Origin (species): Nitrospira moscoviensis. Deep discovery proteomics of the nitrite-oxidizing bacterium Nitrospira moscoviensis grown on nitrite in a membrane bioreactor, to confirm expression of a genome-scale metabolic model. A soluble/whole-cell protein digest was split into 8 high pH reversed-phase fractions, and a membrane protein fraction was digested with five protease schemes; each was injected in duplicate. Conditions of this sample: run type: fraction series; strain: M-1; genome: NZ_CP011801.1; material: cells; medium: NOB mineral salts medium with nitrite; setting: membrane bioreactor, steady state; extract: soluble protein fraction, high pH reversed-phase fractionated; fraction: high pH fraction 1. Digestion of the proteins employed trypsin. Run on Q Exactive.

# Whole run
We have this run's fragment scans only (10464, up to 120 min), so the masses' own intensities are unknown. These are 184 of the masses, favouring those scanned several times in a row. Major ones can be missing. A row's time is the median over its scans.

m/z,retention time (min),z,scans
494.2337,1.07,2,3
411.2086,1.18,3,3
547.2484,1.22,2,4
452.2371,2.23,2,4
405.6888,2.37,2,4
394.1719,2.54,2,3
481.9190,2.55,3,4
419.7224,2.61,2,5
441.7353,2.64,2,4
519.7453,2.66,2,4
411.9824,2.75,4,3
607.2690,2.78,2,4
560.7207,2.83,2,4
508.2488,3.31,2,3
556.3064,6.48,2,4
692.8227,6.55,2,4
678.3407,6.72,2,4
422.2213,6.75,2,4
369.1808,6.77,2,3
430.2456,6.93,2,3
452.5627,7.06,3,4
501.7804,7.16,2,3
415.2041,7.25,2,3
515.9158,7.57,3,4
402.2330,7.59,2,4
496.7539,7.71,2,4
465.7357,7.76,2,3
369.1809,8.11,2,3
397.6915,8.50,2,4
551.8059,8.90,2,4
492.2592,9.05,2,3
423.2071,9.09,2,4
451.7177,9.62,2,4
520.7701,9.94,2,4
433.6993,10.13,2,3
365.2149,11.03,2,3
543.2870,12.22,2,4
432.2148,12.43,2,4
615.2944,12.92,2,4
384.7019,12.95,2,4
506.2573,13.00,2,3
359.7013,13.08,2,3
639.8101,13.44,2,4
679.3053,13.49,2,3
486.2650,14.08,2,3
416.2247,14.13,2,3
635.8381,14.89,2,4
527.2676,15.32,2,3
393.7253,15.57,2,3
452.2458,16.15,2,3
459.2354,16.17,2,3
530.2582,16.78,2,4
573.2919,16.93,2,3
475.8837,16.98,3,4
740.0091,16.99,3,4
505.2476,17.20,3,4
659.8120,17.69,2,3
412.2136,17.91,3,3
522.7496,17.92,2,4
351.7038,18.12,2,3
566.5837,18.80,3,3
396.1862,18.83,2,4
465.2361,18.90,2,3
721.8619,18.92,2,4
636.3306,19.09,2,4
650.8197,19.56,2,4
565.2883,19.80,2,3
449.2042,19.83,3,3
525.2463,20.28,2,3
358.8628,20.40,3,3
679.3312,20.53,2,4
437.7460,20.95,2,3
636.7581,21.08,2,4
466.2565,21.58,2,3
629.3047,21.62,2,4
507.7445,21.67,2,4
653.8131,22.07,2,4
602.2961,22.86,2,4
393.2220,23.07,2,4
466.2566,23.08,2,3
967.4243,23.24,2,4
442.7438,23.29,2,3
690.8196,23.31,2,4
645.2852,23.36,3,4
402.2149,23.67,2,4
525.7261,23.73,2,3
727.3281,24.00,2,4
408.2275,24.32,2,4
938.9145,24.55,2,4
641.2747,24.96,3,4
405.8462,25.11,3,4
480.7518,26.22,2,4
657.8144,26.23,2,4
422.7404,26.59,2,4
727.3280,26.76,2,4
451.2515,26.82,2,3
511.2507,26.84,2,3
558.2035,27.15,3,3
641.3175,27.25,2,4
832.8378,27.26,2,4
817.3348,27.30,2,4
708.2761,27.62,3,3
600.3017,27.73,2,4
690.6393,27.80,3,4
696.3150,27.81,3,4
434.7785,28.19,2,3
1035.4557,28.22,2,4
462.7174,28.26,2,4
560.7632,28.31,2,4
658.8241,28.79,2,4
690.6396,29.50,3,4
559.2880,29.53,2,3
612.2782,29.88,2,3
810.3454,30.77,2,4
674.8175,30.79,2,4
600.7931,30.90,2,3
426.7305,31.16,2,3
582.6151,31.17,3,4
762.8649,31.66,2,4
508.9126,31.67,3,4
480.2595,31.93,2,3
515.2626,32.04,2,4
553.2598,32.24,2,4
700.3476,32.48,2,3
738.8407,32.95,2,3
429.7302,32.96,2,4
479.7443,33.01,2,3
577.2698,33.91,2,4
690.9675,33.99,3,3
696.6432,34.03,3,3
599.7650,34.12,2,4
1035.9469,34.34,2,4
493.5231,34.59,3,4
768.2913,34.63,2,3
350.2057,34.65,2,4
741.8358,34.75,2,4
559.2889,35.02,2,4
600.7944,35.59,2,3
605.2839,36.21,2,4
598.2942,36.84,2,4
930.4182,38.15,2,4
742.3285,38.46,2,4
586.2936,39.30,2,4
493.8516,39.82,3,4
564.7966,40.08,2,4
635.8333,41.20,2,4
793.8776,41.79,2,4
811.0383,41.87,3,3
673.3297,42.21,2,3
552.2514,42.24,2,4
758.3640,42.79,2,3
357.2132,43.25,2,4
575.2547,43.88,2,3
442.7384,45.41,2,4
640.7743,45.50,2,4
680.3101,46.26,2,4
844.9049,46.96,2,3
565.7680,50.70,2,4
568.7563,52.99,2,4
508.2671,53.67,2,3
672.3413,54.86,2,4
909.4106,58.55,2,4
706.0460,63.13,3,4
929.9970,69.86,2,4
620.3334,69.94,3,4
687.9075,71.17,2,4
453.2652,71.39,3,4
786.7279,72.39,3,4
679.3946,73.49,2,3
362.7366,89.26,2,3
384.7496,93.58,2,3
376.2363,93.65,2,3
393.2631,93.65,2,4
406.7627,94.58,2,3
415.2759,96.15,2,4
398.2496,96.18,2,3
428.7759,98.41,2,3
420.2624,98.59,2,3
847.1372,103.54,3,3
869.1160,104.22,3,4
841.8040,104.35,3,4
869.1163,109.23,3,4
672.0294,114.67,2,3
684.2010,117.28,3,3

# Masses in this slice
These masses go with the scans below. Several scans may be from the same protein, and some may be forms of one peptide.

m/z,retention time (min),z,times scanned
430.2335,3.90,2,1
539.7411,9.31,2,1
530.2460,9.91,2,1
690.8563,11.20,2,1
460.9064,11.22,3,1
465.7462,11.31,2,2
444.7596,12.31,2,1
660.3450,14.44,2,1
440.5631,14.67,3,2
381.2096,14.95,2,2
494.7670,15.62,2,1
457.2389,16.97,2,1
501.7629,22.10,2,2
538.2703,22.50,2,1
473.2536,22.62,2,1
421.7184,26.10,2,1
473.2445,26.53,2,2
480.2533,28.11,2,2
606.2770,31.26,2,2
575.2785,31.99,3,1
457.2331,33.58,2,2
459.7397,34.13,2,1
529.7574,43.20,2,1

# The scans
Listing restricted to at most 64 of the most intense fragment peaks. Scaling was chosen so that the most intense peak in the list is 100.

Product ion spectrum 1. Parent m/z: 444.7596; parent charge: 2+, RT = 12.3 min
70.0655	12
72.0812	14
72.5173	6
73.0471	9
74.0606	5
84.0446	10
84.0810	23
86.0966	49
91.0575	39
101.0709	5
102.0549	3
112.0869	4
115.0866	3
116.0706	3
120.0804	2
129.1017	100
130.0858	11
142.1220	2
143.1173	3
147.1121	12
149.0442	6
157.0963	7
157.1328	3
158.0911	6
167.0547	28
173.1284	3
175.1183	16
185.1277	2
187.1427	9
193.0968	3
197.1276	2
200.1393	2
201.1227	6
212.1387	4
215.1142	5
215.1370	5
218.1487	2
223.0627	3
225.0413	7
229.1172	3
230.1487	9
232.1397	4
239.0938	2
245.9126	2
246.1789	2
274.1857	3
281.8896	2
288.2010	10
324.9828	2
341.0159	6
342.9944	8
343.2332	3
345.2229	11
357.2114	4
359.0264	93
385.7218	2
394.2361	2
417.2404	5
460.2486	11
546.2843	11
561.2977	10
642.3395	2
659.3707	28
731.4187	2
Putative peptide: TKIEELR
Chance of being right: 95%
From: UDP-glucose/GDP-mannose dehydrogenase family protein (NITMOv2_3370, A0A0K2GGL3)
Annotation:
70.0655	12	?
72.0812	14	?
72.5173	6	?
73.0471	9	?
74.0606	5	a1
84.0446	10	imm. E-H2O
84.0810	23	imm. K-NH3
86.0966	49	imm. L/I
91.0575	39	?
101.0709	5	?
102.0549	3	imm. E
112.0869	4	imm. R-NH3
115.0866	3	?
116.0706	3	?
120.0804	2	?
129.1017	100	?
130.0858	11	?
142.1220	2	?
143.1173	3	?
147.1121	12	?
149.0442	6	?
157.0963	7	?
157.1328	3	?
158.0911	6	y1-NH3
167.0547	28	?
173.1284	3	?
175.1183	16	y1
185.1277	2	?
187.1427	9	?
193.0968	3	?
197.1276	2	?
200.1393	2	?
201.1227	6	?
212.1387	4	b2-H2O
215.1142	5	?
215.1370	5	?
218.1487	2	?
223.0627	3	?
225.0413	7	?
229.1172	3	?
230.1487	9	b2
232.1397	4	?
239.0938	2	?
245.9126	2	?
246.1789	2	?
274.1857	3	?
281.8896	2	?
288.2010	10	y2
324.9828	2	?
341.0159	6	?
342.9944	8	?
343.2332	3	b3
345.2229	11	?
357.2114	4	?
359.0264	93	?
385.7218	2	y6-NH3^2
394.2361	2	y6^2
417.2404	5	y3
460.2486	11	?
546.2843	11	y4
561.2977	10	?
642.3395	2	y5-NH3
659.3707	28	y5
731.4187	2	?

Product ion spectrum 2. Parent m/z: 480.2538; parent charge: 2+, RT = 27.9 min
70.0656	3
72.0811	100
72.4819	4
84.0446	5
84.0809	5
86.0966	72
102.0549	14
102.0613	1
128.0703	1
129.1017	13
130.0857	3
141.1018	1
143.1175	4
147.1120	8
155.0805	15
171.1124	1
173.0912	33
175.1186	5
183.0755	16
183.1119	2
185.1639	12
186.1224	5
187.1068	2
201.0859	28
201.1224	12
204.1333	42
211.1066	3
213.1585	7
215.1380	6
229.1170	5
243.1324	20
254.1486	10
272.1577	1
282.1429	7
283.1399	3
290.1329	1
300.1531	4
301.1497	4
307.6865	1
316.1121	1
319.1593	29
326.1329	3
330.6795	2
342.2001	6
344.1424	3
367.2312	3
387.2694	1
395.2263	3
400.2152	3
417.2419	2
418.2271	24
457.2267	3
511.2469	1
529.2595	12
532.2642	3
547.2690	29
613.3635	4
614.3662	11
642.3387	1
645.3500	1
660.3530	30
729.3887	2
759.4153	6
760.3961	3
Putative peptide: EAVLEVDGK
Chance of being right: 99%
From: Putative Acriflavine resistance protein A (NITMOv2_2411, A0A0K2GCZ0)
Annotation:
70.0656	3	?
72.0811	100	imm. V
72.4819	4	?
84.0446	5	imm. E-H2O
84.0809	5	imm. K-NH3
86.0966	72	imm. L/I
102.0549	14	a1
102.0613	1	?
128.0703	1	?
129.1017	13	y1-H2O
130.0857	3	y1-NH3
141.1018	1	?
143.1175	4	int AV-CO
147.1120	8	y1
155.0805	15	?
171.1124	1	int AV
173.0912	33	a2
175.1186	5	?
183.0755	16	b2-H2O
183.1119	2	?
185.1639	12	int VL-CO
186.1224	5	y2-H2O
187.1068	2	y2-NH3
201.0859	28	b2
201.1224	12	int EV-CO
204.1333	42	y2
211.1066	3	int EV-H2O
213.1585	7	int VL
215.1380	6	int LE-CO
229.1170	5	int EV
243.1324	20	int LE
254.1486	10	?
272.1577	1	a3
282.1429	7	b3-H2O
283.1399	3	?
290.1329	1	?
300.1531	4	b3
301.1497	4	y3-H2O
307.6865	1	?
316.1121	1	?
319.1593	29	y3
326.1329	3	int EVD-H2O
330.6795	2	y6^2
342.2001	6	int VLE
344.1424	3	int EVD
367.2312	3	?
387.2694	1	?
395.2263	3	b4-H2O
400.2152	3	y4-H2O
417.2419	2	?
418.2271	24	y4
457.2267	3	int LEVD
511.2469	1	?
529.2595	12	y5-H2O
532.2642	3	?
547.2690	29	y5
613.3635	4	?
614.3662	11	?
642.3387	1	y6-H2O
645.3500	1	?
660.3530	30	y6
729.3887	2	?
759.4153	6	y7
760.3961	3	?

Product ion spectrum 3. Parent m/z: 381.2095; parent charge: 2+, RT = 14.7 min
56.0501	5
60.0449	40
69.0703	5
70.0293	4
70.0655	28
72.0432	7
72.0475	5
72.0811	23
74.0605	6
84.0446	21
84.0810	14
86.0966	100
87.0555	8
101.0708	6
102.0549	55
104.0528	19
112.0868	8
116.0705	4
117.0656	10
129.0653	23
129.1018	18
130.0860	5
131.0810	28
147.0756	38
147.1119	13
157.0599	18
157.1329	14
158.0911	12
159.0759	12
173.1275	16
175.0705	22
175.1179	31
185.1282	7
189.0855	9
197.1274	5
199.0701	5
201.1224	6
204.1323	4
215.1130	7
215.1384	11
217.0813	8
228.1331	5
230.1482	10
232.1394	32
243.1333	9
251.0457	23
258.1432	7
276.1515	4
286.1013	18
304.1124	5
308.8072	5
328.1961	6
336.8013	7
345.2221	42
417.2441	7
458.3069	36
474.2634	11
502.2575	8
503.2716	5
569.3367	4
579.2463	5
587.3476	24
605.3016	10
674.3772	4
Putative peptide: SSELIGR
Chance of being right: 99%
From: UDP-glucose/GDP-mannose dehydrogenase family protein (NITMOv2_3370, A0A0K2GGL3)
Annotation:
56.0501	5	?
60.0449	40	a1
69.0703	5	?
70.0293	4	?
70.0655	28	?
72.0432	7	?
72.0475	5	?
72.0811	23	?
74.0605	6	?
84.0446	21	imm. E-H2O
84.0810	14	?
86.0966	100	imm. L/I
87.0555	8	?
101.0708	6	?
102.0549	55	imm. E
104.0528	19	?
112.0868	8	imm. R-NH3
116.0705	4	?
117.0656	10	?
129.0653	23	?
129.1018	18	?
130.0860	5	?
131.0810	28	?
147.0756	38	a2
147.1119	13	?
157.0599	18	b2-H2O
157.1329	14	?
158.0911	12	y1-NH3
159.0759	12	?
173.1275	16	?
175.0705	22	b2
175.1179	31	y1
185.1282	7	?
189.0855	9	int SE-CO
197.1274	5	?
199.0701	5	int SE-H2O
201.1224	6	?
204.1323	4	?
215.1130	7	y2-NH3
215.1384	11	int EL-CO
217.0813	8	int SE
228.1331	5	?
230.1482	10	?
232.1394	32	y2
243.1333	9	int EL
251.0457	23	?
258.1432	7	?
276.1515	4	?
286.1013	18	b3-H2O
304.1124	5	b3
308.8072	5	?
328.1961	6	y3-NH3
336.8013	7	?
345.2221	42	y3
417.2441	7	?
458.3069	36	y4
474.2634	11	?
502.2575	8	?
503.2716	5	?
569.3367	4	y5-H2O
579.2463	5	?
587.3476	24	y5
605.3016	10	?
674.3772	4	y6

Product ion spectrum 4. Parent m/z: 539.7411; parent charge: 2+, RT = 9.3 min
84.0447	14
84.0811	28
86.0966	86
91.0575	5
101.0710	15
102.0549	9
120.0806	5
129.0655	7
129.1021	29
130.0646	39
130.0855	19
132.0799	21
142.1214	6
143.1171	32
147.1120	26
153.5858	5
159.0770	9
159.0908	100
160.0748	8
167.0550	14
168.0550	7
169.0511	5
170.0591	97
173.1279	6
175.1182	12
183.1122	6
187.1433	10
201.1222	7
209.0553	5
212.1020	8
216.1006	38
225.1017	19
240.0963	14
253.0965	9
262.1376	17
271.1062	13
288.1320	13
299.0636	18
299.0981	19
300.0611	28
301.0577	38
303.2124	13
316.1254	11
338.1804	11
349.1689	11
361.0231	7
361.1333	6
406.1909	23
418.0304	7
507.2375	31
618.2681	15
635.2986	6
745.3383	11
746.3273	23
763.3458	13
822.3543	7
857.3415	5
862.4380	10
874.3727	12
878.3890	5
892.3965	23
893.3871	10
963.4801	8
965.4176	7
Putative peptide: WEQQTGSDK
Chance of being right: 99%
From: Putative ATP synthase F0, subunit I (NITMOv2_4182, A0A0K2GIW8)
Annotation:
84.0447	14	imm. E-H2O
84.0811	28	imm. K-NH3
86.0966	86	?
91.0575	5	?
101.0710	15	imm. Q
102.0549	9	imm. E
120.0806	5	?
129.0655	7	?
129.1021	29	y1-H2O
130.0646	39	?
130.0855	19	y1-NH3
132.0799	21	?
142.1214	6	?
143.1171	32	?
147.1120	26	y1
153.5858	5	?
159.0770	9	?
159.0908	100	imm. W
160.0748	8	?
167.0550	14	?
168.0550	7	?
169.0511	5	?
170.0591	97	?
173.1279	6	?
175.1182	12	?
183.1122	6	?
187.1433	10	?
201.1222	7	?
209.0553	5	?
212.1020	8	?
216.1006	38	?
225.1017	19	?
240.0963	14	?
253.0965	9	?
262.1376	17	y2
271.1062	13	?
288.1320	13	a2
299.0636	18	?
299.0981	19	?
300.0611	28	?
301.0577	38	?
303.2124	13	?
316.1254	11	b2
338.1804	11	?
349.1689	11	y3
361.0231	7	?
361.1333	6	int TGSD
406.1909	23	y4
418.0304	7	?
507.2375	31	y5
618.2681	15	y6-NH3
635.2986	6	y6
745.3383	11	y7-H2O
746.3273	23	y7-NH3
763.3458	13	y7
822.3543	7	?
857.3415	5	?
862.4380	10	?
874.3727	12	?
878.3890	5	?
892.3965	23	y8
893.3871	10	?
963.4801	8	?
965.4176	7	?

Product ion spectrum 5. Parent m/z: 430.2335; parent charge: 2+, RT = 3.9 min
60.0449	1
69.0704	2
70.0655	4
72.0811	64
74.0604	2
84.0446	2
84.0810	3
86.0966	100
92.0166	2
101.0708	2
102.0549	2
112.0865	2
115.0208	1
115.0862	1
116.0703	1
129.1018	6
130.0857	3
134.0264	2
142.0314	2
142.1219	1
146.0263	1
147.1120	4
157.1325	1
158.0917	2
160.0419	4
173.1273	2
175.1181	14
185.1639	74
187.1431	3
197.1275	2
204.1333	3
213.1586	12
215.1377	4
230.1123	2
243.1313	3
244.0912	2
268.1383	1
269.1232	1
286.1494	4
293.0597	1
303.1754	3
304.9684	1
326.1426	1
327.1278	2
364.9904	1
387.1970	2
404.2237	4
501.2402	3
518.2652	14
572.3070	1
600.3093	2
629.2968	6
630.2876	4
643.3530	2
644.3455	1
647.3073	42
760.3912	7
Putative peptide: VIENTQR
Chance of being right: 95%
From: UDP-glucose/GDP-mannose dehydrogenase family protein (NITMOv2_3370, A0A0K2GGL3)
Annotation:
60.0449	1	?
69.0704	2	?
70.0655	4	?
72.0811	64	imm. V
74.0604	2	imm. T
84.0446	2	imm. E-H2O
84.0810	3	?
86.0966	100	imm. L/I
92.0166	2	?
101.0708	2	imm. Q
102.0549	2	imm. E
112.0865	2	imm. R-NH3
115.0208	1	?
115.0862	1	?
116.0703	1	?
129.1018	6	?
130.0857	3	?
134.0264	2	?
142.0314	2	?
142.1219	1	?
146.0263	1	?
147.1120	4	?
157.1325	1	?
158.0917	2	y1-NH3
160.0419	4	?
173.1273	2	?
175.1181	14	y1
185.1639	74	a2
187.1431	3	?
197.1275	2	?
204.1333	3	?
213.1586	12	b2
215.1377	4	int IE-CO
230.1123	2	int TQ
243.1313	3	int IE
244.0912	2	int EN
268.1383	1	?
269.1232	1	?
286.1494	4	y2-NH3
293.0597	1	?
303.1754	3	y2
304.9684	1	?
326.1426	1	?
327.1278	2	?
364.9904	1	?
387.1970	2	y3-NH3
404.2237	4	y3
501.2402	3	y4-NH3
518.2652	14	y4
572.3070	1	?
600.3093	2	?
629.2968	6	y5-H2O
630.2876	4	?
643.3530	2	?
644.3455	1	?
647.3073	42	y5
760.3912	7	y6

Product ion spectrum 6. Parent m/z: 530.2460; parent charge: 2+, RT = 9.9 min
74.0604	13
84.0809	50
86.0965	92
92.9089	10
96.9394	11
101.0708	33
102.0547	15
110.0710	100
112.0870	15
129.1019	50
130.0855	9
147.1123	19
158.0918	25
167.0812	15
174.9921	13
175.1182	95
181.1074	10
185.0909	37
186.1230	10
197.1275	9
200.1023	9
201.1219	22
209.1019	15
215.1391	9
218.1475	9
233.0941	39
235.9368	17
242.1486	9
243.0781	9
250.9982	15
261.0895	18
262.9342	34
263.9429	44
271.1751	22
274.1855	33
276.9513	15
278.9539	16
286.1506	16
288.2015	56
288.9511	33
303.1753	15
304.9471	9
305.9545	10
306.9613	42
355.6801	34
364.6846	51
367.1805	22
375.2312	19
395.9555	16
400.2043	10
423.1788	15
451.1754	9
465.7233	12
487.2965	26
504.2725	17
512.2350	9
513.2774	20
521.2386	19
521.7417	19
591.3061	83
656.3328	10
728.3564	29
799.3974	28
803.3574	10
Putative peptide: EMAHSESIR
Chance of being right: 99%
From: Vitamin B12-dependent ribonucleotide reductase (nrdZ, A0A0K2GB93)
Annotation:
74.0604	13	?
84.0809	50	?
86.0965	92	imm. L/I
92.9089	10	?
96.9394	11	?
101.0708	33	?
102.0547	15	a1
110.0710	100	imm. H
112.0870	15	imm. R-NH3
129.1019	50	?
130.0855	9	?
147.1123	19	?
158.0918	25	y1-NH3
167.0812	15	?
174.9921	13	?
175.1182	95	y1
181.1074	10	int AH-CO
185.0909	37	?
186.1230	10	?
197.1275	9	?
200.1023	9	?
201.1219	22	int SI
209.1019	15	int AH
215.1391	9	?
218.1475	9	?
233.0941	39	a2
235.9368	17	?
242.1486	9	?
243.0781	9	b2-H2O
250.9982	15	?
261.0895	18	b2
262.9342	34	?
263.9429	44	?
271.1751	22	y2-NH3
274.1855	33	?
276.9513	15	?
278.9539	16	?
286.1506	16	?
288.2015	56	y2
288.9511	33	?
303.1753	15	?
304.9471	9	?
305.9545	10	?
306.9613	42	?
355.6801	34	y6-H2O^2
364.6846	51	y6^2
367.1805	22	?
375.2312	19	y3
395.9555	16	?
400.2043	10	y7^2
423.1788	15	?
451.1754	9	b4-H2O
465.7233	12	y8^2
487.2965	26	?
504.2725	17	y4
512.2350	9	?
513.2774	20	?
521.2386	19	p-H2O^2
521.7417	19	p-H2O^2 iso1
591.3061	83	y5
656.3328	10	?
728.3564	29	y6
799.3974	28	y7
803.3574	10	?

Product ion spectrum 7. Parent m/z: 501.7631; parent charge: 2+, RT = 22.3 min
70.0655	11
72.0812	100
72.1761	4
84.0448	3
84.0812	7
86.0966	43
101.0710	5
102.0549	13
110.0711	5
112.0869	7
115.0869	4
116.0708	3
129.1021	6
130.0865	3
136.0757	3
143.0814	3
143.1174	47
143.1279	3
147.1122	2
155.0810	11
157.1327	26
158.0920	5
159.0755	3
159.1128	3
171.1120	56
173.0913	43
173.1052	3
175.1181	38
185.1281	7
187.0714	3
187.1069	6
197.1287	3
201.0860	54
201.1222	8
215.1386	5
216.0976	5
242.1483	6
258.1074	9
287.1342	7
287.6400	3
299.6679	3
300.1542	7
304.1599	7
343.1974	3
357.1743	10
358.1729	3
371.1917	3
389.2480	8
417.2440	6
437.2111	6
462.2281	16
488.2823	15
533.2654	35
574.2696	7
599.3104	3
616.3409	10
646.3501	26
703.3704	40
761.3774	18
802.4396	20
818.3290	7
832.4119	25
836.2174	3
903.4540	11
Putative peptide: VAADIASAER
Chance of being right: 99%
From: Vitamin B12-dependent ribonucleotide reductase (nrdZ, A0A0K2GB93)
Annotation:
70.0655	11	?
72.0812	100	imm. V
72.1761	4	?
84.0448	3	imm. E-H2O
84.0812	7	?
86.0966	43	imm. L/I
101.0710	5	?
102.0549	13	imm. E
110.0711	5	?
112.0869	7	imm. R-NH3
115.0869	4	int AA-CO
116.0708	3	?
129.1021	6	?
130.0865	3	?
136.0757	3	?
143.0814	3	int AA
143.1174	47	a2
143.1279	3	?
147.1122	2	?
155.0810	11	?
157.1327	26	int IA-CO
158.0920	5	y1-NH3
159.0755	3	int AS
159.1128	3	?
171.1120	56	b2
173.0913	43	?
173.1052	3	?
175.1181	38	y1
185.1281	7	int IA
187.0714	3	int AD
187.1069	6	?
197.1287	3	?
201.0860	54	?
201.1222	8	?
215.1386	5	?
216.0976	5	?
242.1483	6	b3
258.1074	9	int AAD
287.1342	7	y2-NH3
287.6400	3	?
299.6679	3	?
300.1542	7	?
304.1599	7	y2
343.1974	3	int IASA
357.1743	10	b4
358.1729	3	y3-NH3
371.1917	3	int AADI
389.2480	8	?
417.2440	6	?
437.2111	6	?
462.2281	16	y4
488.2823	15	?
533.2654	35	y5
574.2696	7	?
599.3104	3	?
616.3409	10	?
646.3501	26	y6
703.3704	40	?
761.3774	18	y7
802.4396	20	?
818.3290	7	?
832.4119	25	y8
836.2174	3	?
903.4540	11	y9
Probable second peptide in the scan: AEVSQALER [z=2] - b2 201.0860, b3 300.1542, y3 417.2440, y4 488.2823, y5 616.3409, y6 703.3704, y7 802.4396

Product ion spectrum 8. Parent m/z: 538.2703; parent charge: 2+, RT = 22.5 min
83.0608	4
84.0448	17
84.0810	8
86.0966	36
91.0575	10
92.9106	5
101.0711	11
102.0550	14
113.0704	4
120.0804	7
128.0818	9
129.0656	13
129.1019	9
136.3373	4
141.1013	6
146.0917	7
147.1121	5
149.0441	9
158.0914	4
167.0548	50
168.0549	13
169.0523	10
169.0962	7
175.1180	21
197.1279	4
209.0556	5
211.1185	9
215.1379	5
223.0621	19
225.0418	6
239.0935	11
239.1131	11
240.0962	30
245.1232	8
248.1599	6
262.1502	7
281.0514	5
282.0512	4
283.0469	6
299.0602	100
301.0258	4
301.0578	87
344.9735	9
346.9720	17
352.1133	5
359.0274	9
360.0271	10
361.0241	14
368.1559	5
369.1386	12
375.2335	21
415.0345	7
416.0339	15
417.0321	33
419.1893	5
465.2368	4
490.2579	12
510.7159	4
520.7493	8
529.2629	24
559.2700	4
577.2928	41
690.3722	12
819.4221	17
Putative peptide: QQEISDISR
Chance of being right: 99%
From: Replicative DNA helicase (dnaC, A0A0K2GGT0)
Annotation:
83.0608	4	?
84.0448	17	imm. E-H2O
84.0810	8	?
86.0966	36	imm. L/I
91.0575	10	?
92.9106	5	?
101.0711	11	a1
102.0550	14	imm. E
113.0704	4	?
120.0804	7	?
128.0818	9	?
129.0656	13	?
129.1019	9	?
136.3373	4	?
141.1013	6	?
146.0917	7	?
147.1121	5	?
149.0441	9	?
158.0914	4	y1-NH3
167.0548	50	?
168.0549	13	?
169.0523	10	?
169.0962	7	?
175.1180	21	y1
197.1279	4	?
209.0556	5	?
211.1185	9	?
215.1379	5	?
223.0621	19	?
225.0418	6	?
239.0935	11	?
239.1131	11	b2-H2O
240.0962	30	b2-NH3
245.1232	8	y2-NH3
248.1599	6	?
262.1502	7	y2
281.0514	5	?
282.0512	4	?
283.0469	6	?
299.0602	100	?
301.0258	4	?
301.0578	87	?
344.9735	9	?
346.9720	17	?
352.1133	5	?
359.0274	9	?
360.0271	10	?
361.0241	14	?
368.1559	5	b3-H2O
369.1386	12	b3-NH3
375.2335	21	y3
415.0345	7	?
416.0339	15	?
417.0321	33	?
419.1893	5	?
465.2368	4	y8-H2O^2
490.2579	12	y4
510.7159	4	?
520.7493	8	?
529.2629	24	p-H2O^2
559.2700	4	?
577.2928	41	y5
690.3722	12	y6
819.4221	17	y7

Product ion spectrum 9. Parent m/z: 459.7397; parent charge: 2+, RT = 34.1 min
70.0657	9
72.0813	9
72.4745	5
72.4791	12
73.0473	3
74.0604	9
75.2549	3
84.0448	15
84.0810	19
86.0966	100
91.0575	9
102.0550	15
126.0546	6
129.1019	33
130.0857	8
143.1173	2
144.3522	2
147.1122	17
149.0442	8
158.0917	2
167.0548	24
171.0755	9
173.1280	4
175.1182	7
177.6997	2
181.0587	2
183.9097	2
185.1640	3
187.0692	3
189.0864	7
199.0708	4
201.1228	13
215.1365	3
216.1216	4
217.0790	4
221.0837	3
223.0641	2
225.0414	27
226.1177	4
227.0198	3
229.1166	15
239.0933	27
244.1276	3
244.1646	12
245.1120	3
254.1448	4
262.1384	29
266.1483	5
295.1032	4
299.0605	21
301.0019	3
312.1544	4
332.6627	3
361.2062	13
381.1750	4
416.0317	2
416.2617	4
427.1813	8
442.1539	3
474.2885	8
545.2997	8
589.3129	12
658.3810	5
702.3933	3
Putative peptide: ESLDLVDK
Chance of being right: 99%
From: Replicative DNA helicase (dnaC, A0A0K2GGT0)
Annotation:
70.0657	9	?
72.0813	9	imm. V
72.4745	5	?
72.4791	12	?
73.0473	3	?
74.0604	9	?
75.2549	3	?
84.0448	15	imm. E-H2O
84.0810	19	imm. K-NH3
86.0966	100	imm. L/I
91.0575	9	?
102.0550	15	a1
126.0546	6	?
129.1019	33	y1-H2O
130.0857	8	y1-NH3
143.1173	2	?
144.3522	2	?
147.1122	17	y1
149.0442	8	?
158.0917	2	?
167.0548	24	?
171.0755	9	?
173.1280	4	?
175.1182	7	?
177.6997	2	?
181.0587	2	?
183.9097	2	?
185.1640	3	?
187.0692	3	?
189.0864	7	a2
199.0708	4	b2-H2O
201.1228	13	?
215.1365	3	?
216.1216	4	?
217.0790	4	b2
221.0837	3	?
223.0641	2	?
225.0414	27	?
226.1177	4	?
227.0198	3	?
229.1166	15	?
239.0933	27	?
244.1276	3	y2-H2O
244.1646	12	?
245.1120	3	y2-NH3
254.1448	4	?
262.1384	29	y2
266.1483	5	?
295.1032	4	?
299.0605	21	?
301.0019	3	?
312.1544	4	b3-H2O
332.6627	3	?
361.2062	13	y3
381.1750	4	?
416.0317	2	?
416.2617	4	?
427.1813	8	b4-H2O
442.1539	3	?
474.2885	8	y4
545.2997	8	?
589.3129	12	y5
658.3810	5	?
702.3933	3	y6

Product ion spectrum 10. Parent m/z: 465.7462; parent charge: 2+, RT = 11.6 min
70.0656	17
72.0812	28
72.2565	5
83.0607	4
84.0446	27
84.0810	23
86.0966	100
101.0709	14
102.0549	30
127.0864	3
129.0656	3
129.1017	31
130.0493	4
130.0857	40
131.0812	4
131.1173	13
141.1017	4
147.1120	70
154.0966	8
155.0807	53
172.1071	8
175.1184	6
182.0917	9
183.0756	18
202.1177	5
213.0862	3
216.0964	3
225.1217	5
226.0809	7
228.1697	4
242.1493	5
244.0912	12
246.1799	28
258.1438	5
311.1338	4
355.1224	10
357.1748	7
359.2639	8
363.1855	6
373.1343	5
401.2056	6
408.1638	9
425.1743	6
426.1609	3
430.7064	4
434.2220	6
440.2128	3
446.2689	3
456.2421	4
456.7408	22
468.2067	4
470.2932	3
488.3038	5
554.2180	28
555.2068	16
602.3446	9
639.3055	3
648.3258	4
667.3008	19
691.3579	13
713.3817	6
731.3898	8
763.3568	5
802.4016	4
Putative peptide: QAENELVK
Chance of being right: 99%
From: Putative Acriflavine resistance protein A (NITMOv2_2411, A0A0K2GCZ0)
Annotation:
70.0656	17	?
72.0812	28	imm. V
72.2565	5	?
83.0607	4	?
84.0446	27	imm. E-H2O
84.0810	23	imm. K-NH3
86.0966	100	imm. L/I
101.0709	14	a1
102.0549	30	imm. E
127.0864	3	?
129.0656	3	?
129.1017	31	y1-H2O
130.0493	4	?
130.0857	40	y1-NH3
131.0812	4	?
131.1173	13	?
141.1017	4	?
147.1120	70	y1
154.0966	8	?
155.0807	53	?
172.1071	8	a2
175.1184	6	?
182.0917	9	b2-H2O
183.0756	18	b2-NH3
202.1177	5	?
213.0862	3	?
216.0964	3	int EN-CO
225.1217	5	?
226.0809	7	int EN-H2O
228.1697	4	y2-H2O
242.1493	5	?
244.0912	12	int EN
246.1799	28	y2
258.1438	5	?
311.1338	4	b3-H2O
355.1224	10	int ENE-H2O
357.1748	7	int NEL
359.2639	8	y3
363.1855	6	?
373.1343	5	int ENE
401.2056	6	?
408.1638	9	?
425.1743	6	b4-H2O
426.1609	3	b4-NH3
430.7064	4	?
434.2220	6	?
440.2128	3	?
446.2689	3	?
456.2421	4	int NELV
456.7408	22	p-H2O^2
468.2067	4	?
470.2932	3	y4-H2O
488.3038	5	y4
554.2180	28	b5-H2O
555.2068	16	b5-NH3
602.3446	9	y5
639.3055	3	?
648.3258	4	?
667.3008	19	b6-H2O
691.3579	13	?
713.3817	6	y6-H2O
731.3898	8	y6
763.3568	5	?
802.4016	4	?

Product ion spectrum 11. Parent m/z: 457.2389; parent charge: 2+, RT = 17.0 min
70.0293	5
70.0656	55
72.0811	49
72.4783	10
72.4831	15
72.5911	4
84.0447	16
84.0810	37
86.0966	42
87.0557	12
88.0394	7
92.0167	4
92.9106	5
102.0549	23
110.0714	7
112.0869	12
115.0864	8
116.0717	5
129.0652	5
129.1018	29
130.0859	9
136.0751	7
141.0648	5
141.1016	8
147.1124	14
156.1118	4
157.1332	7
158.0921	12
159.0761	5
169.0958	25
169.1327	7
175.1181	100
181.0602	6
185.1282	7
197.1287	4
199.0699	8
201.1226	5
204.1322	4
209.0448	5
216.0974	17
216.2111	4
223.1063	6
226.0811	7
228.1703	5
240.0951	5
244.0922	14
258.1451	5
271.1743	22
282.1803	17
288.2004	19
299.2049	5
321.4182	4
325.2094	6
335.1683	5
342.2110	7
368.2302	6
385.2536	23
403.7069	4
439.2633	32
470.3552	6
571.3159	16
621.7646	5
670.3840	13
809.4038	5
Putative peptide: NEVGEPIR
Chance of being right: 95%
From: histidine kinase (NITMOv2_2688, A0A0K2GDR7)
Annotation:
70.0293	5	?
70.0656	55	imm. P
72.0811	49	imm. V
72.4783	10	?
72.4831	15	?
72.5911	4	?
84.0447	16	imm. E-H2O
84.0810	37	?
86.0966	42	imm. L/I
87.0557	12	a1
88.0394	7	?
92.0167	4	?
92.9106	5	?
102.0549	23	imm. E
110.0714	7	?
112.0869	12	imm. R-NH3
115.0864	8	?
116.0717	5	?
129.0652	5	?
129.1018	29	?
130.0859	9	?
136.0751	7	?
141.0648	5	?
141.1016	8	?
147.1124	14	?
156.1118	4	?
157.1332	7	?
158.0921	12	y1-NH3
159.0761	5	?
169.0958	25	?
169.1327	7	?
175.1181	100	y1
181.0602	6	?
185.1282	7	?
197.1287	4	?
199.0699	8	?
201.1226	5	?
204.1322	4	?
209.0448	5	?
216.0974	17	a2
216.2111	4	?
223.1063	6	?
226.0811	7	b2-H2O
228.1703	5	?
240.0951	5	?
244.0922	14	b2
258.1451	5	?
271.1743	22	y2-NH3
282.1803	17	?
288.2004	19	y2
299.2049	5	?
321.4182	4	?
325.2094	6	?
335.1683	5	?
342.2110	7	?
368.2302	6	y3-NH3
385.2536	23	y3
403.7069	4	?
439.2633	32	?
470.3552	6	?
571.3159	16	y5
621.7646	5	?
670.3840	13	y6
809.4038	5	?

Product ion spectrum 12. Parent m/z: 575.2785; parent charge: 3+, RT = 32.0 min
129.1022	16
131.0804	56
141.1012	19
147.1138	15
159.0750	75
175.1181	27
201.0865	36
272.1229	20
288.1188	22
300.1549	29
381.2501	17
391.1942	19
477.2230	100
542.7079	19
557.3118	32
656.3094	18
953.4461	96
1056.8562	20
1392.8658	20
Putative peptide: SAEAIEGIPAEQHSER
Chance of being right: 90%
From: histidine kinase (NITMOv2_2688, A0A0K2GDR7)
Annotation:
129.1022	16	?
131.0804	56	a2
141.1012	19	?
147.1138	15	?
159.0750	75	b2
175.1181	27	y1
201.0865	36	int AE
272.1229	20	int AEA
288.1188	22	b3
300.1549	29	int IEG
381.2501	17	?
391.1942	19	y3
477.2230	100	y8^2
542.7079	19	?
557.3118	32	?
656.3094	18	y5
953.4461	96	y8
1056.8562	20	?
1392.8658	20	?

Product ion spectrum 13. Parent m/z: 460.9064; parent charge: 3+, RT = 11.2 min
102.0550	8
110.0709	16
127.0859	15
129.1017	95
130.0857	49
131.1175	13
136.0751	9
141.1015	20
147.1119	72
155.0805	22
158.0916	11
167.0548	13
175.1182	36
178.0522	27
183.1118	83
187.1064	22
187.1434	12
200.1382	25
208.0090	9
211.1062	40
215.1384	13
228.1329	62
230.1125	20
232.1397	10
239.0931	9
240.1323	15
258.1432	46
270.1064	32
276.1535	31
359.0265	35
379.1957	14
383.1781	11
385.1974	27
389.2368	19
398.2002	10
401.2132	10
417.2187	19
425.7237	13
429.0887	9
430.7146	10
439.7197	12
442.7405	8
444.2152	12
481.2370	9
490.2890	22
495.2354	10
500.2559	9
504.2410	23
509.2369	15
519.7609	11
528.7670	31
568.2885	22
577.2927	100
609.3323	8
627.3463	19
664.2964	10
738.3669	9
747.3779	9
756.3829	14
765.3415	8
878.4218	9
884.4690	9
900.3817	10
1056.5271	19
Putative peptide: INPGDKEHTLEK
Chance of being right: 99%
From: UDP-glucose/GDP-mannose dehydrogenase family protein (NITMOv2_3370, A0A0K2GGL3)
Annotation:
102.0550	8	imm. E
110.0709	16	imm. H
127.0859	15	int PG-CO
129.1017	95	y1-H2O
130.0857	49	y1-NH3
131.1175	13	?
136.0751	9	?
141.1015	20	?
147.1119	72	y1
155.0805	22	int PG
158.0916	11	?
167.0548	13	?
175.1182	36	?
178.0522	27	?
183.1118	83	?
187.1064	22	?
187.1434	12	int TL-CO
200.1382	25	a2
208.0090	9	?
211.1062	40	b2-NH3
215.1384	13	int TL
228.1329	62	b2
230.1125	20	?
232.1397	10	?
239.0931	9	?
240.1323	15	?
258.1432	46	y2-H2O
270.1064	32	int PGD
276.1535	31	y2
359.0265	35	?
379.1957	14	?
383.1781	11	?
385.1974	27	y10^3
389.2368	19	y3
398.2002	10	int PGDK
401.2132	10	?
417.2187	19	?
425.7237	13	?
429.0887	9	?
430.7146	10	?
439.7197	12	?
442.7405	8	y7^2
444.2152	12	?
481.2370	9	int EHTL
490.2890	22	y4
495.2354	10	?
500.2559	9	y8^2
504.2410	23	?
509.2369	15	?
519.7609	11	y9-H2O^2
528.7670	31	y9^2
568.2885	22	y10-H2O^2
577.2927	100	y10^2
609.3323	8	y5-H2O
627.3463	19	y5
664.2964	10	int PGDKEH
738.3669	9	y6-H2O
747.3779	9	?
756.3829	14	y6
765.3415	8	?
878.4218	9	?
884.4690	9	?
900.3817	10	?
1056.5271	19	y9

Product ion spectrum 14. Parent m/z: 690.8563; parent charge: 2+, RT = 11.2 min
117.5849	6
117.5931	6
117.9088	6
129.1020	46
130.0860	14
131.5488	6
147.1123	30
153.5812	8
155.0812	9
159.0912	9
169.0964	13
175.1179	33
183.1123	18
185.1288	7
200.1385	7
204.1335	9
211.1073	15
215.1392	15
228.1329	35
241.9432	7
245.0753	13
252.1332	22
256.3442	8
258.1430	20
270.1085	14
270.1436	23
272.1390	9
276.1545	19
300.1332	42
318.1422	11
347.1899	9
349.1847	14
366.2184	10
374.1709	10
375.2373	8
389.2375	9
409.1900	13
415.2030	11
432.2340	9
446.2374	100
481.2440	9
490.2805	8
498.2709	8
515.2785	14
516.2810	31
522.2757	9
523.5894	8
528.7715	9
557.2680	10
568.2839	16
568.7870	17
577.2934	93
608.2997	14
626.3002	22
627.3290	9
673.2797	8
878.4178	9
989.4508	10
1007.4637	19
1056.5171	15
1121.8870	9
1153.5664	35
Same neutral mass as scan 13, in a different charge state and at about the same time. Shared peaks include that scan's b2, y1, y2, y3, y4, y9, y9^2 and y10^2.
Putative peptide: INPGDKEHTLEK
Chance of being right: 99%
From: UDP-glucose/GDP-mannose dehydrogenase family protein (NITMOv2_3370, A0A0K2GGL3)
Annotation:
117.5849	6	?
117.5931	6	?
117.9088	6	?
129.1020	46	y1-H2O
130.0860	14	y1-NH3
131.5488	6	?
147.1123	30	y1
153.5812	8	?
155.0812	9	?
159.0912	9	?
169.0964	13	?
175.1179	33	?
183.1123	18	?
185.1288	7	?
200.1385	7	a2
204.1335	9	?
211.1073	15	b2-NH3
215.1392	15	?
228.1329	35	b2
241.9432	7	?
245.0753	13	?
252.1332	22	?
256.3442	8	?
258.1430	20	y2-H2O
270.1085	14	int PGD
270.1436	23	?
272.1390	9	?
276.1545	19	y2
300.1332	42	?
318.1422	11	?
347.1899	9	?
349.1847	14	?
366.2184	10	?
374.1709	10	?
375.2373	8	?
389.2375	9	y3
409.1900	13	?
415.2030	11	?
432.2340	9	?
446.2374	100	?
481.2440	9	?
490.2805	8	y4
498.2709	8	?
515.2785	14	?
516.2810	31	?
522.2757	9	?
523.5894	8	?
528.7715	9	y9^2
557.2680	10	?
568.2839	16	y10-H2O^2
568.7870	17	y10-NH3^2
577.2934	93	y10^2
608.2997	14	b6-NH3
626.3002	22	?
627.3290	9	?
673.2797	8	?
878.4178	9	?
989.4508	10	?
1007.4637	19	?
1056.5171	15	y9
1121.8870	9	?
1153.5664	35	y10

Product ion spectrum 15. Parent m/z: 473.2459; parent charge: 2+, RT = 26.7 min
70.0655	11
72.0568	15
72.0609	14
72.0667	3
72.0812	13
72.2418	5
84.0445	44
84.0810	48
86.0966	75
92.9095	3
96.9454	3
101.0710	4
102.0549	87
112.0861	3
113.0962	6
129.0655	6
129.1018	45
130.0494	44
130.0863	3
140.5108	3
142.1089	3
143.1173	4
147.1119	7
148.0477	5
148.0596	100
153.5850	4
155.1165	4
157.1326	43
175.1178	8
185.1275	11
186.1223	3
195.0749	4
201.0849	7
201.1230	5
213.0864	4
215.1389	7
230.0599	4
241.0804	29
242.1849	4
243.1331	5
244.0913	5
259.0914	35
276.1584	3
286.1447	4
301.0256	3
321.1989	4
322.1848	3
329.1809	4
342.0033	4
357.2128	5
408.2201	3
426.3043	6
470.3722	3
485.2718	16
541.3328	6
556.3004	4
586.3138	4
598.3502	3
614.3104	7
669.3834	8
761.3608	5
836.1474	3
Putative peptide: ALKLDGAEE
Chance of being right: 98%
From: Putative aminotransferase, PLP-dependent (yfdZ, A0A0K2GIQ6)
Annotation:
70.0655	11	?
72.0568	15	?
72.0609	14	?
72.0667	3	?
72.0812	13	?
72.2418	5	?
84.0445	44	imm. E-H2O
84.0810	48	imm. K-NH3
86.0966	75	imm. L/I
92.9095	3	?
96.9454	3	?
101.0710	4	int GA-CO
102.0549	87	imm. E
112.0861	3	?
113.0962	6	?
129.0655	6	int GA
129.1018	45	?
130.0494	44	y1-H2O
130.0863	3	?
140.5108	3	?
142.1089	3	?
143.1173	4	?
147.1119	7	?
148.0477	5	?
148.0596	100	y1
153.5850	4	?
155.1165	4	?
157.1326	43	a2
175.1178	8	?
185.1275	11	b2
186.1223	3	?
195.0749	4	?
201.0849	7	int AE
201.1230	5	?
213.0864	4	?
215.1389	7	?
230.0599	4	?
241.0804	29	?
242.1849	4	int LK
243.1331	5	?
244.0913	5	int DGA
259.0914	35	y2-H2O
276.1584	3	?
286.1447	4	?
301.0256	3	?
321.1989	4	?
322.1848	3	?
329.1809	4	?
342.0033	4	?
357.2128	5	int KLD
408.2201	3	?
426.3043	6	b4
470.3722	3	?
485.2718	16	?
541.3328	6	b5
556.3004	4	?
586.3138	4	?
598.3502	3	b6
614.3104	7	?
669.3834	8	b7
761.3608	5	y7
836.1474	3	?

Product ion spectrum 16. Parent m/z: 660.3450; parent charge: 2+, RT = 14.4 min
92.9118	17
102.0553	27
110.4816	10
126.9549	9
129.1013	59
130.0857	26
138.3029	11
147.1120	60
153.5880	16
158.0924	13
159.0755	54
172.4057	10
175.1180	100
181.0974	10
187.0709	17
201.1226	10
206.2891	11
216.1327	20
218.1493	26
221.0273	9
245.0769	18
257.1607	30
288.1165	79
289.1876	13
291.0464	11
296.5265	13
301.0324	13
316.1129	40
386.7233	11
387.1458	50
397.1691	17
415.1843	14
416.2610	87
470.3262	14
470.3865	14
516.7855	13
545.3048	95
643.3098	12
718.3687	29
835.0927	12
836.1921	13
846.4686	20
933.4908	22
Putative peptide: TGEVSKSDLNAAK
Chance of being right: 90%
From: UDP-glucose/GDP-mannose dehydrogenase family protein (NITMOv2_3370, A0A0K2GGL3)
Annotation:
92.9118	17	?
102.0553	27	imm. E
110.4816	10	?
126.9549	9	?
129.1013	59	y1-H2O
130.0857	26	y1-NH3
138.3029	11	?
147.1120	60	y1
153.5880	16	?
158.0924	13	?
159.0755	54	b2
172.4057	10	?
175.1180	100	?
181.0974	10	?
187.0709	17	?
201.1226	10	y2-NH3
206.2891	11	?
216.1327	20	?
218.1493	26	y2
221.0273	9	?
245.0769	18	?
257.1607	30	?
288.1165	79	b3
289.1876	13	y3
291.0464	11	?
296.5265	13	?
301.0324	13	?
316.1129	40	?
386.7233	11	?
387.1458	50	?
397.1691	17	?
415.1843	14	?
416.2610	87	?
470.3262	14	?
470.3865	14	?
516.7855	13	y10^2
545.3048	95	?
643.3098	12	?
718.3687	29	y7
835.0927	12	?
836.1921	13	?
846.4686	20	y8
933.4908	22	y9

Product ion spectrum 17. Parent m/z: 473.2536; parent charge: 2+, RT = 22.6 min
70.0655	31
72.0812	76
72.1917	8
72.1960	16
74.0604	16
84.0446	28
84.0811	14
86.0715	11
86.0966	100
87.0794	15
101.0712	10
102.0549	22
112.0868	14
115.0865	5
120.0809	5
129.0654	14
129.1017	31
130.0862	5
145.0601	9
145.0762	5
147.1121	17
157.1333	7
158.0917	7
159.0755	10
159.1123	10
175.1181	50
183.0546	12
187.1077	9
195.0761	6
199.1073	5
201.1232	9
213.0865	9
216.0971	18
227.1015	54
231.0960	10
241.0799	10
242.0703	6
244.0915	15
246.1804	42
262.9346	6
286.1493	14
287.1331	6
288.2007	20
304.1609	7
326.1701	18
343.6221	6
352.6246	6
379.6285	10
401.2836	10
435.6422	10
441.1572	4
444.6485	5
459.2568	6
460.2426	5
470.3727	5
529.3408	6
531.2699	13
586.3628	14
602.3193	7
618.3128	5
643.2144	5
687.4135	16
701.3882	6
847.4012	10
Putative peptide: EETGQLLR
Chance of being right: 95%
From: 1-deoxy-D-xylulose-5-phosphate synthase (dxs, A0A0K2G973)
Annotation:
70.0655	31	?
72.0812	76	?
72.1917	8	?
72.1960	16	?
74.0604	16	imm. T
84.0446	28	imm. E-H2O
84.0811	14	?
86.0715	11	?
86.0966	100	imm. L/I
87.0794	15	?
101.0712	10	imm. Q
102.0549	22	a1
112.0868	14	imm. R-NH3
115.0865	5	?
120.0809	5	?
129.0654	14	?
129.1017	31	?
130.0862	5	?
145.0601	9	?
145.0762	5	?
147.1121	17	?
157.1333	7	?
158.0917	7	y1-NH3
159.0755	10	?
159.1123	10	?
175.1181	50	y1
183.0546	12	?
187.1077	9	?
195.0761	6	?
199.1073	5	?
201.1232	9	?
213.0865	9	?
216.0971	18	?
227.1015	54	?
231.0960	10	a2
241.0799	10	b2-H2O
242.0703	6	?
244.0915	15	?
246.1804	42	?
262.9346	6	?
286.1493	14	?
287.1331	6	int TGQ
288.2007	20	y2
304.1609	7	?
326.1701	18	?
343.6221	6	?
352.6246	6	?
379.6285	10	?
401.2836	10	y3
435.6422	10	?
441.1572	4	?
444.6485	5	?
459.2568	6	?
460.2426	5	?
470.3727	5	?
529.3408	6	y4
531.2699	13	?
586.3628	14	y5
602.3193	7	?
618.3128	5	?
643.2144	5	?
687.4135	16	y6
701.3882	6	?
847.4012	10	?

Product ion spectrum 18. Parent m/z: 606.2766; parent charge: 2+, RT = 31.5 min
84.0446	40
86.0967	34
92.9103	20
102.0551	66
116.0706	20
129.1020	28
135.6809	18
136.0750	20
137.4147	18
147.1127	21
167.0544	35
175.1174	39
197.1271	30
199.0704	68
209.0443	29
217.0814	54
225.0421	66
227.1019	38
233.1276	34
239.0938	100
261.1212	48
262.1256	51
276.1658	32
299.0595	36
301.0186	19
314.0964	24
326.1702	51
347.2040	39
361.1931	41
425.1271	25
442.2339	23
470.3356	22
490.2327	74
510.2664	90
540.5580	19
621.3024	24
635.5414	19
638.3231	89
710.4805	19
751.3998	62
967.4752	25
Putative peptide: EDSELQYATR
Chance of being right: 99%
From: Putative Acriflavine resistance protein A (NITMOv2_2411, A0A0K2GCZ0)
Annotation:
84.0446	40	imm. E-H2O
86.0967	34	imm. L/I
92.9103	20	?
102.0551	66	a1
116.0706	20	?
129.1020	28	?
135.6809	18	?
136.0750	20	imm. Y
137.4147	18	?
147.1127	21	?
167.0544	35	?
175.1174	39	y1
197.1271	30	?
199.0704	68	?
209.0443	29	?
217.0814	54	a2
225.0421	66	?
227.1019	38	?
233.1276	34	?
239.0938	100	?
261.1212	48	?
262.1256	51	?
276.1658	32	y2
299.0595	36	?
301.0186	19	?
314.0964	24	b3-H2O
326.1702	51	?
347.2040	39	y3
361.1931	41	?
425.1271	25	?
442.2339	23	?
470.3356	22	?
490.2327	74	?
510.2664	90	y4
540.5580	19	?
621.3024	24	y5-NH3
635.5414	19	?
638.3231	89	y5
710.4805	19	?
751.3998	62	y6
967.4752	25	y8

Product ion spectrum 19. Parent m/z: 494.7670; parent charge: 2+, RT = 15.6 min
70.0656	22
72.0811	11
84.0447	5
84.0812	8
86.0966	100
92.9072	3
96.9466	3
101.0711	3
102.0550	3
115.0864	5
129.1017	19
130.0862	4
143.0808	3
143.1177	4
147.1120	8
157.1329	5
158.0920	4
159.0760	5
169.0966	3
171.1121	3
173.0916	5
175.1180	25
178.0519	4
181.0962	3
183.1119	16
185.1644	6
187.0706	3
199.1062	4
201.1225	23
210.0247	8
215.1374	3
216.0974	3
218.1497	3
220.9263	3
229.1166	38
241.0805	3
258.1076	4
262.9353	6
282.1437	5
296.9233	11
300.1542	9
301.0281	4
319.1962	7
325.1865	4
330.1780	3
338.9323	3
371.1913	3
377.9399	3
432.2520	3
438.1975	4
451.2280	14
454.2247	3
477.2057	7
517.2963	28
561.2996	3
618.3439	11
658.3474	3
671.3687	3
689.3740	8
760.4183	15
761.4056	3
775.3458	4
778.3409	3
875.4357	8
Putative peptide: LDAATPTTAK
Chance of being right: 99%
From: Putative Acriflavine resistance protein A (NITMOv2_2411, A0A0K2GCZ0)
Annotation:
70.0656	22	imm. P
72.0811	11	?
84.0447	5	?
84.0812	8	imm. K-NH3
86.0966	100	imm. L/I
92.9072	3	?
96.9466	3	?
101.0711	3	?
102.0550	3	?
115.0864	5	int AA-CO
129.1017	19	y1-H2O
130.0862	4	y1-NH3
143.0808	3	int AA
143.1177	4	?
147.1120	8	y1
157.1329	5	?
158.0920	4	?
159.0760	5	int DA-CO
169.0966	3	?
171.1121	3	int TP-CO
173.0916	5	int AT
175.1180	25	?
178.0519	4	?
181.0962	3	int TP-H2O
183.1119	16	?
185.1644	6	?
187.0706	3	int DA
199.1062	4	int TP
201.1225	23	a2
210.0247	8	?
215.1374	3	?
216.0974	3	?
218.1497	3	y2
220.9263	3	?
229.1166	38	b2
241.0805	3	?
258.1076	4	int DAA
262.9353	6	?
282.1437	5	b3-H2O
296.9233	11	?
300.1542	9	b3
301.0281	4	?
319.1962	7	y3
325.1865	4	?
330.1780	3	?
338.9323	3	?
371.1913	3	b4
377.9399	3	?
432.2520	3	?
438.1975	4	?
451.2280	14	?
454.2247	3	b5-H2O
477.2057	7	?
517.2963	28	y5
561.2996	3	?
618.3439	11	y6
658.3474	3	?
671.3687	3	y7-H2O
689.3740	8	y7
760.4183	15	y8
761.4056	3	?
775.3458	4	?
778.3409	3	?
875.4357	8	y9

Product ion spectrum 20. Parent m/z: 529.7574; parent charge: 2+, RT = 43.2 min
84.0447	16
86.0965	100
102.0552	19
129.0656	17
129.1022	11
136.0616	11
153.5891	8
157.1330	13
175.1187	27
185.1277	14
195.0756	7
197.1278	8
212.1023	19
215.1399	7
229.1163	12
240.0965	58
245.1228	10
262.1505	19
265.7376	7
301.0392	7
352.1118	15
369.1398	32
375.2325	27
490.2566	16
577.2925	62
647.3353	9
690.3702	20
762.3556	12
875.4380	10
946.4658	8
Relative to scan 8, the neutral mass is about 17.03 Da lighter. The peaks in common include that scan's y1, y2, y3, y4, y5 and y6.
Putative peptide: [Gln->pyro-Glu]-QQEISDISR
Chance of being right: 99%
From: Replicative DNA helicase (dnaC, A0A0K2GGT0)
Annotation:
84.0447	16	a1
86.0965	100	imm. L/I
102.0552	19	imm. E
129.0656	17	?
129.1022	11	?
136.0616	11	?
153.5891	8	?
157.1330	13	?
175.1187	27	y1
185.1277	14	?
195.0756	7	?
197.1278	8	?
212.1023	19	a2
215.1399	7	?
229.1163	12	int DI
240.0965	58	b2
245.1228	10	y2-NH3
262.1505	19	y2
265.7376	7	?
301.0392	7	?
352.1118	15	b3-NH3
369.1398	32	b3
375.2325	27	y3
490.2566	16	y4
577.2925	62	y5
647.3353	9	?
690.3702	20	y6
762.3556	12	?
875.4380	10	?
946.4658	8	?

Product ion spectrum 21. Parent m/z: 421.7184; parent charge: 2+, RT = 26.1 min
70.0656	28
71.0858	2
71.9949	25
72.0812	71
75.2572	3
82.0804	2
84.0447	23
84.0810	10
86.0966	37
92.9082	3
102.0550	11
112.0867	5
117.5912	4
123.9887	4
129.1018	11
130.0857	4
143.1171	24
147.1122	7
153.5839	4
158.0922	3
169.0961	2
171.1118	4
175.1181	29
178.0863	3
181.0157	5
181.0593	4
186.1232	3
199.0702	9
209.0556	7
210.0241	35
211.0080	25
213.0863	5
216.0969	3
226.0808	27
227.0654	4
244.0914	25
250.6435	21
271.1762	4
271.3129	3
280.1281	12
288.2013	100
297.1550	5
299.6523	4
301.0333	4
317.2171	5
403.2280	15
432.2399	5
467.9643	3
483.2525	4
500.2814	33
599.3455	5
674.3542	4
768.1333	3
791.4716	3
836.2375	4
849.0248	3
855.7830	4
Putative peptide: ENVPDLR
Chance of being right: 85%
From: UDP-glucose/GDP-mannose dehydrogenase family protein (NITMOv2_3370, A0A0K2GGL3)
Annotation:
70.0656	28	imm. P
71.0858	2	?
71.9949	25	?
72.0812	71	imm. V
75.2572	3	?
82.0804	2	?
84.0447	23	imm. E-H2O
84.0810	10	?
86.0966	37	imm. L/I
92.9082	3	?
102.0550	11	a1
112.0867	5	imm. R-NH3
117.5912	4	?
123.9887	4	?
129.1018	11	?
130.0857	4	?
143.1171	24	?
147.1122	7	?
153.5839	4	?
158.0922	3	y1-NH3
169.0961	2	?
171.1118	4	?
175.1181	29	y1
178.0863	3	?
181.0157	5	?
181.0593	4	?
186.1232	3	?
199.0702	9	?
209.0556	7	?
210.0241	35	?
211.0080	25	?
213.0863	5	int PD
216.0969	3	a2
226.0808	27	b2-H2O
227.0654	4	b2-NH3
244.0914	25	b2
250.6435	21	y4^2
271.1762	4	y2-NH3
271.3129	3	?
280.1281	12	?
288.2013	100	y2
297.1550	5	?
299.6523	4	?
301.0333	4	?
317.2171	5	?
403.2280	15	y3
432.2399	5	?
467.9643	3	?
483.2525	4	y4-NH3
500.2814	33	y4
599.3455	5	y5
674.3542	4	?
768.1333	3	?
791.4716	3	?
836.2375	4	?
849.0248	3	?
855.7830	4	?

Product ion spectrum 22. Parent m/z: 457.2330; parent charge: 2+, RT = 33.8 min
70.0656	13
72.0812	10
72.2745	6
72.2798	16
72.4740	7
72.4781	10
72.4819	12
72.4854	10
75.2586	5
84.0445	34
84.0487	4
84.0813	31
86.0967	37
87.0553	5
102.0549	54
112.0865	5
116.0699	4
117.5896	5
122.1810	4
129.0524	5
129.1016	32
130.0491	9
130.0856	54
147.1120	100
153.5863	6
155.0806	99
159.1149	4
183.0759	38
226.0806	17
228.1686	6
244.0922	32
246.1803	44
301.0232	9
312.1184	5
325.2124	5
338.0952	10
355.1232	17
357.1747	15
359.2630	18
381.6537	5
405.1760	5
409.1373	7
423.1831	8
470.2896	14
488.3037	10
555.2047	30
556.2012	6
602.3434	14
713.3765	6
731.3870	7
Compared with scan 10, the neutral mass is about 17.03 Da lighter. The peaks in common include scan 10's y1, y2, y3, y4, y5 and y6.
Putative peptide: [Gln->pyro-Glu]-QAENELVK
Chance of being right: 99%
From: Putative Acriflavine resistance protein A (NITMOv2_2411, A0A0K2GCZ0)
Annotation:
70.0656	13	?
72.0812	10	imm. V
72.2745	6	?
72.2798	16	?
72.4740	7	?
72.4781	10	?
72.4819	12	?
72.4854	10	?
75.2586	5	?
84.0445	34	a1
84.0487	4	?
84.0813	31	imm. K-NH3
86.0967	37	imm. L/I
87.0553	5	imm. N
102.0549	54	imm. E
112.0865	5	?
116.0699	4	?
117.5896	5	?
122.1810	4	?
129.0524	5	?
129.1016	32	y1-H2O
130.0491	9	?
130.0856	54	y1-NH3
147.1120	100	y1
153.5863	6	?
155.0806	99	a2
159.1149	4	?
183.0759	38	b2
226.0806	17	int EN-H2O
228.1686	6	y2-H2O
244.0922	32	int EN
246.1803	44	y2
301.0232	9	?
312.1184	5	b3
325.2124	5	?
338.0952	10	?
355.1232	17	?
357.1747	15	int NEL
359.2630	18	y3
381.6537	5	?
405.1760	5	?
409.1373	7	b4-NH3
423.1831	8	?
470.2896	14	y4-H2O
488.3037	10	y4
555.2047	30	b5
556.2012	6	?
602.3434	14	y5
713.3765	6	y6-H2O
731.3870	7	y6

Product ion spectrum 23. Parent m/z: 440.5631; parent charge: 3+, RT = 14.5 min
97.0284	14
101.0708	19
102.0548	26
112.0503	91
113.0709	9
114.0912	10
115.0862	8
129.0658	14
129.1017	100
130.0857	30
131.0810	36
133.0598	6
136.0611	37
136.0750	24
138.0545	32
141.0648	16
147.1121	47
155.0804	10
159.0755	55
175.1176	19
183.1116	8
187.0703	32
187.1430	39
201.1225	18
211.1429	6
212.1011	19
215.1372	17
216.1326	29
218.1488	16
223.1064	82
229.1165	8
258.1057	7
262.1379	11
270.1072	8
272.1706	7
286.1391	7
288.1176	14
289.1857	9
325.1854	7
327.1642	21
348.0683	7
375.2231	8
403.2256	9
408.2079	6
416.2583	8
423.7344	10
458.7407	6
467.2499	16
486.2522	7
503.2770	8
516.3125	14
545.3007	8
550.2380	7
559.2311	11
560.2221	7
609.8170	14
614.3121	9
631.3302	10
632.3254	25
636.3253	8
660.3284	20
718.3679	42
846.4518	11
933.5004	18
The same neutral mass as scan 16, in a different charge state and at about the same time. The peaks in common include scan 16's b2, b3, y1, y2, y3, y7 and y9.
Putative peptide: TGEVSKSDLNAAK
Chance of being right: 99%
From: UDP-glucose/GDP-mannose dehydrogenase family protein (NITMOv2_3370, A0A0K2GGL3)
Annotation:
97.0284	14	?
101.0708	19	?
102.0548	26	imm. E
112.0503	91	?
113.0709	9	?
114.0912	10	?
115.0862	8	?
129.0658	14	?
129.1017	100	y1-H2O
130.0857	30	y1-NH3
131.0810	36	a2
133.0598	6	?
136.0611	37	?
136.0750	24	?
138.0545	32	?
141.0648	16	b2-H2O
147.1121	47	y1
155.0804	10	?
159.0755	55	b2
175.1176	19	?
183.1116	8	?
187.0703	32	?
187.1430	39	?
201.1225	18	y2-NH3
211.1429	6	?
212.1011	19	?
215.1372	17	?
216.1326	29	?
218.1488	16	y2
223.1064	82	?
229.1165	8	?
258.1057	7	?
262.1379	11	?
270.1072	8	b3-H2O
272.1706	7	?
286.1391	7	int GEV
288.1176	14	b3
289.1857	9	y3
325.1854	7	?
327.1642	21	?
348.0683	7	?
375.2231	8	?
403.2256	9	y4
408.2079	6	?
416.2583	8	?
423.7344	10	y8^2
458.7407	6	y9-NH3^2
467.2499	16	y9^2
486.2522	7	?
503.2770	8	?
516.3125	14	y5
545.3007	8	?
550.2380	7	?
559.2311	11	?
560.2221	7	?
609.8170	14	y12^2
614.3121	9	y6-NH3
631.3302	10	y6
632.3254	25	?
636.3253	8	?
660.3284	20	?
718.3679	42	y7
846.4518	11	?
933.5004	18	y9

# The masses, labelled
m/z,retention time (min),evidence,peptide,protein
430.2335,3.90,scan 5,VIENTQR,UDP-glucose/GDP-mannose dehydrogenase family protein (A0A0K2GGL3)
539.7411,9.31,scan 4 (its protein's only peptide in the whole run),WEQQTGSDK,"Putative ATP synthase F0, subunit I (A0A0K2GIW8) (rests on one peptide)"
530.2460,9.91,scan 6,EMAHSESIR,nrdZ
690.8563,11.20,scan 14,INPGDKEHTLEK,UDP-glucose/GDP-mannose dehydrogenase family protein (A0A0K2GGL3)
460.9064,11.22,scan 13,INPGDKEHTLEK,UDP-glucose/GDP-mannose dehydrogenase family protein (A0A0K2GGL3)
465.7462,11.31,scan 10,QAENELVK,Putative Acriflavine resistance protein A (A0A0K2GCZ0)
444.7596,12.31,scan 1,TKIEELR,UDP-glucose/GDP-mannose dehydrogenase family protein (A0A0K2GGL3)
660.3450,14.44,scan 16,TGEVSKSDLNAAK,UDP-glucose/GDP-mannose dehydrogenase family protein (A0A0K2GGL3)
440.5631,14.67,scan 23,TGEVSKSDLNAAK,UDP-glucose/GDP-mannose dehydrogenase family protein (A0A0K2GGL3)
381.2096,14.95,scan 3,SSELIGR,UDP-glucose/GDP-mannose dehydrogenase family protein (A0A0K2GGL3)
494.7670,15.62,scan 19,LDAATPTTAK,Putative Acriflavine resistance protein A (A0A0K2GCZ0)
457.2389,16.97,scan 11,NEVGEPIR,histidine kinase (A0A0K2GDR7)
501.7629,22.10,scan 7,VAADIASAER,nrdZ
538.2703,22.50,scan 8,QQEISDISR,dnaC
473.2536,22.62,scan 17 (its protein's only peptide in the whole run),EETGQLLR,dxs (rests on one peptide)
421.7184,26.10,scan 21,ENVPDLR,UDP-glucose/GDP-mannose dehydrogenase family protein (A0A0K2GGL3)
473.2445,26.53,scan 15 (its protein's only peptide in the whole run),ALKLDGAEE,yfdZ (rests on one peptide)
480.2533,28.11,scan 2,EAVLEVDGK,Putative Acriflavine resistance protein A (A0A0K2GCZ0)
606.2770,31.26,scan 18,EDSELQYATR,Putative Acriflavine resistance protein A (A0A0K2GCZ0)
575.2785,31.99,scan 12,SAEAIEGIPAEQHSER,histidine kinase (A0A0K2GDR7)
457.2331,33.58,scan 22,[Gln->pyro-Glu]-QAENELVK,Putative Acriflavine resistance protein A (A0A0K2GCZ0)
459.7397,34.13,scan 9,ESLDLVDK,dnaC
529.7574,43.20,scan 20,[Gln->pyro-Glu]-QQEISDISR,dnaC

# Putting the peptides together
- Scans 1, 3, 5, 13, 14, 16, 21 and 23: 6 peptides of UDP-glucose/GDP-mannose dehydrogenase family protein (NITMOv2_3370, A0A0K2GGL3). These scans cover residues 39-45, 51-63, 101-107, 155-166, 208-214 and 325-331 of its 431 residues.
- Scans 2, 10, 18, 19 and 22: 4 peptides of Putative Acriflavine resistance protein A (NITMOv2_2411, A0A0K2GCZ0). These scans cover residues 38-47, 132-141, 162-169 and 329-337 of its 392 residues.
- Scans 6 and 7: 2 peptides of Vitamin B12-dependent ribonucleotide reductase (nrdZ, A0A0K2GB93). These scans cover residues 41-50 and 479-487 of its 577 residues.
- Scans 8, 9 and 20: 2 peptides of Replicative DNA helicase (dnaC, A0A0K2GGT0). These scans cover residues 189-196 and 356-364 of its 466 residues.
- Scans 11 and 12: 2 peptides of histidine kinase (NITMOv2_2688, A0A0K2GDR7). These scans cover residues 501-508 and 568-583 of its 939 residues.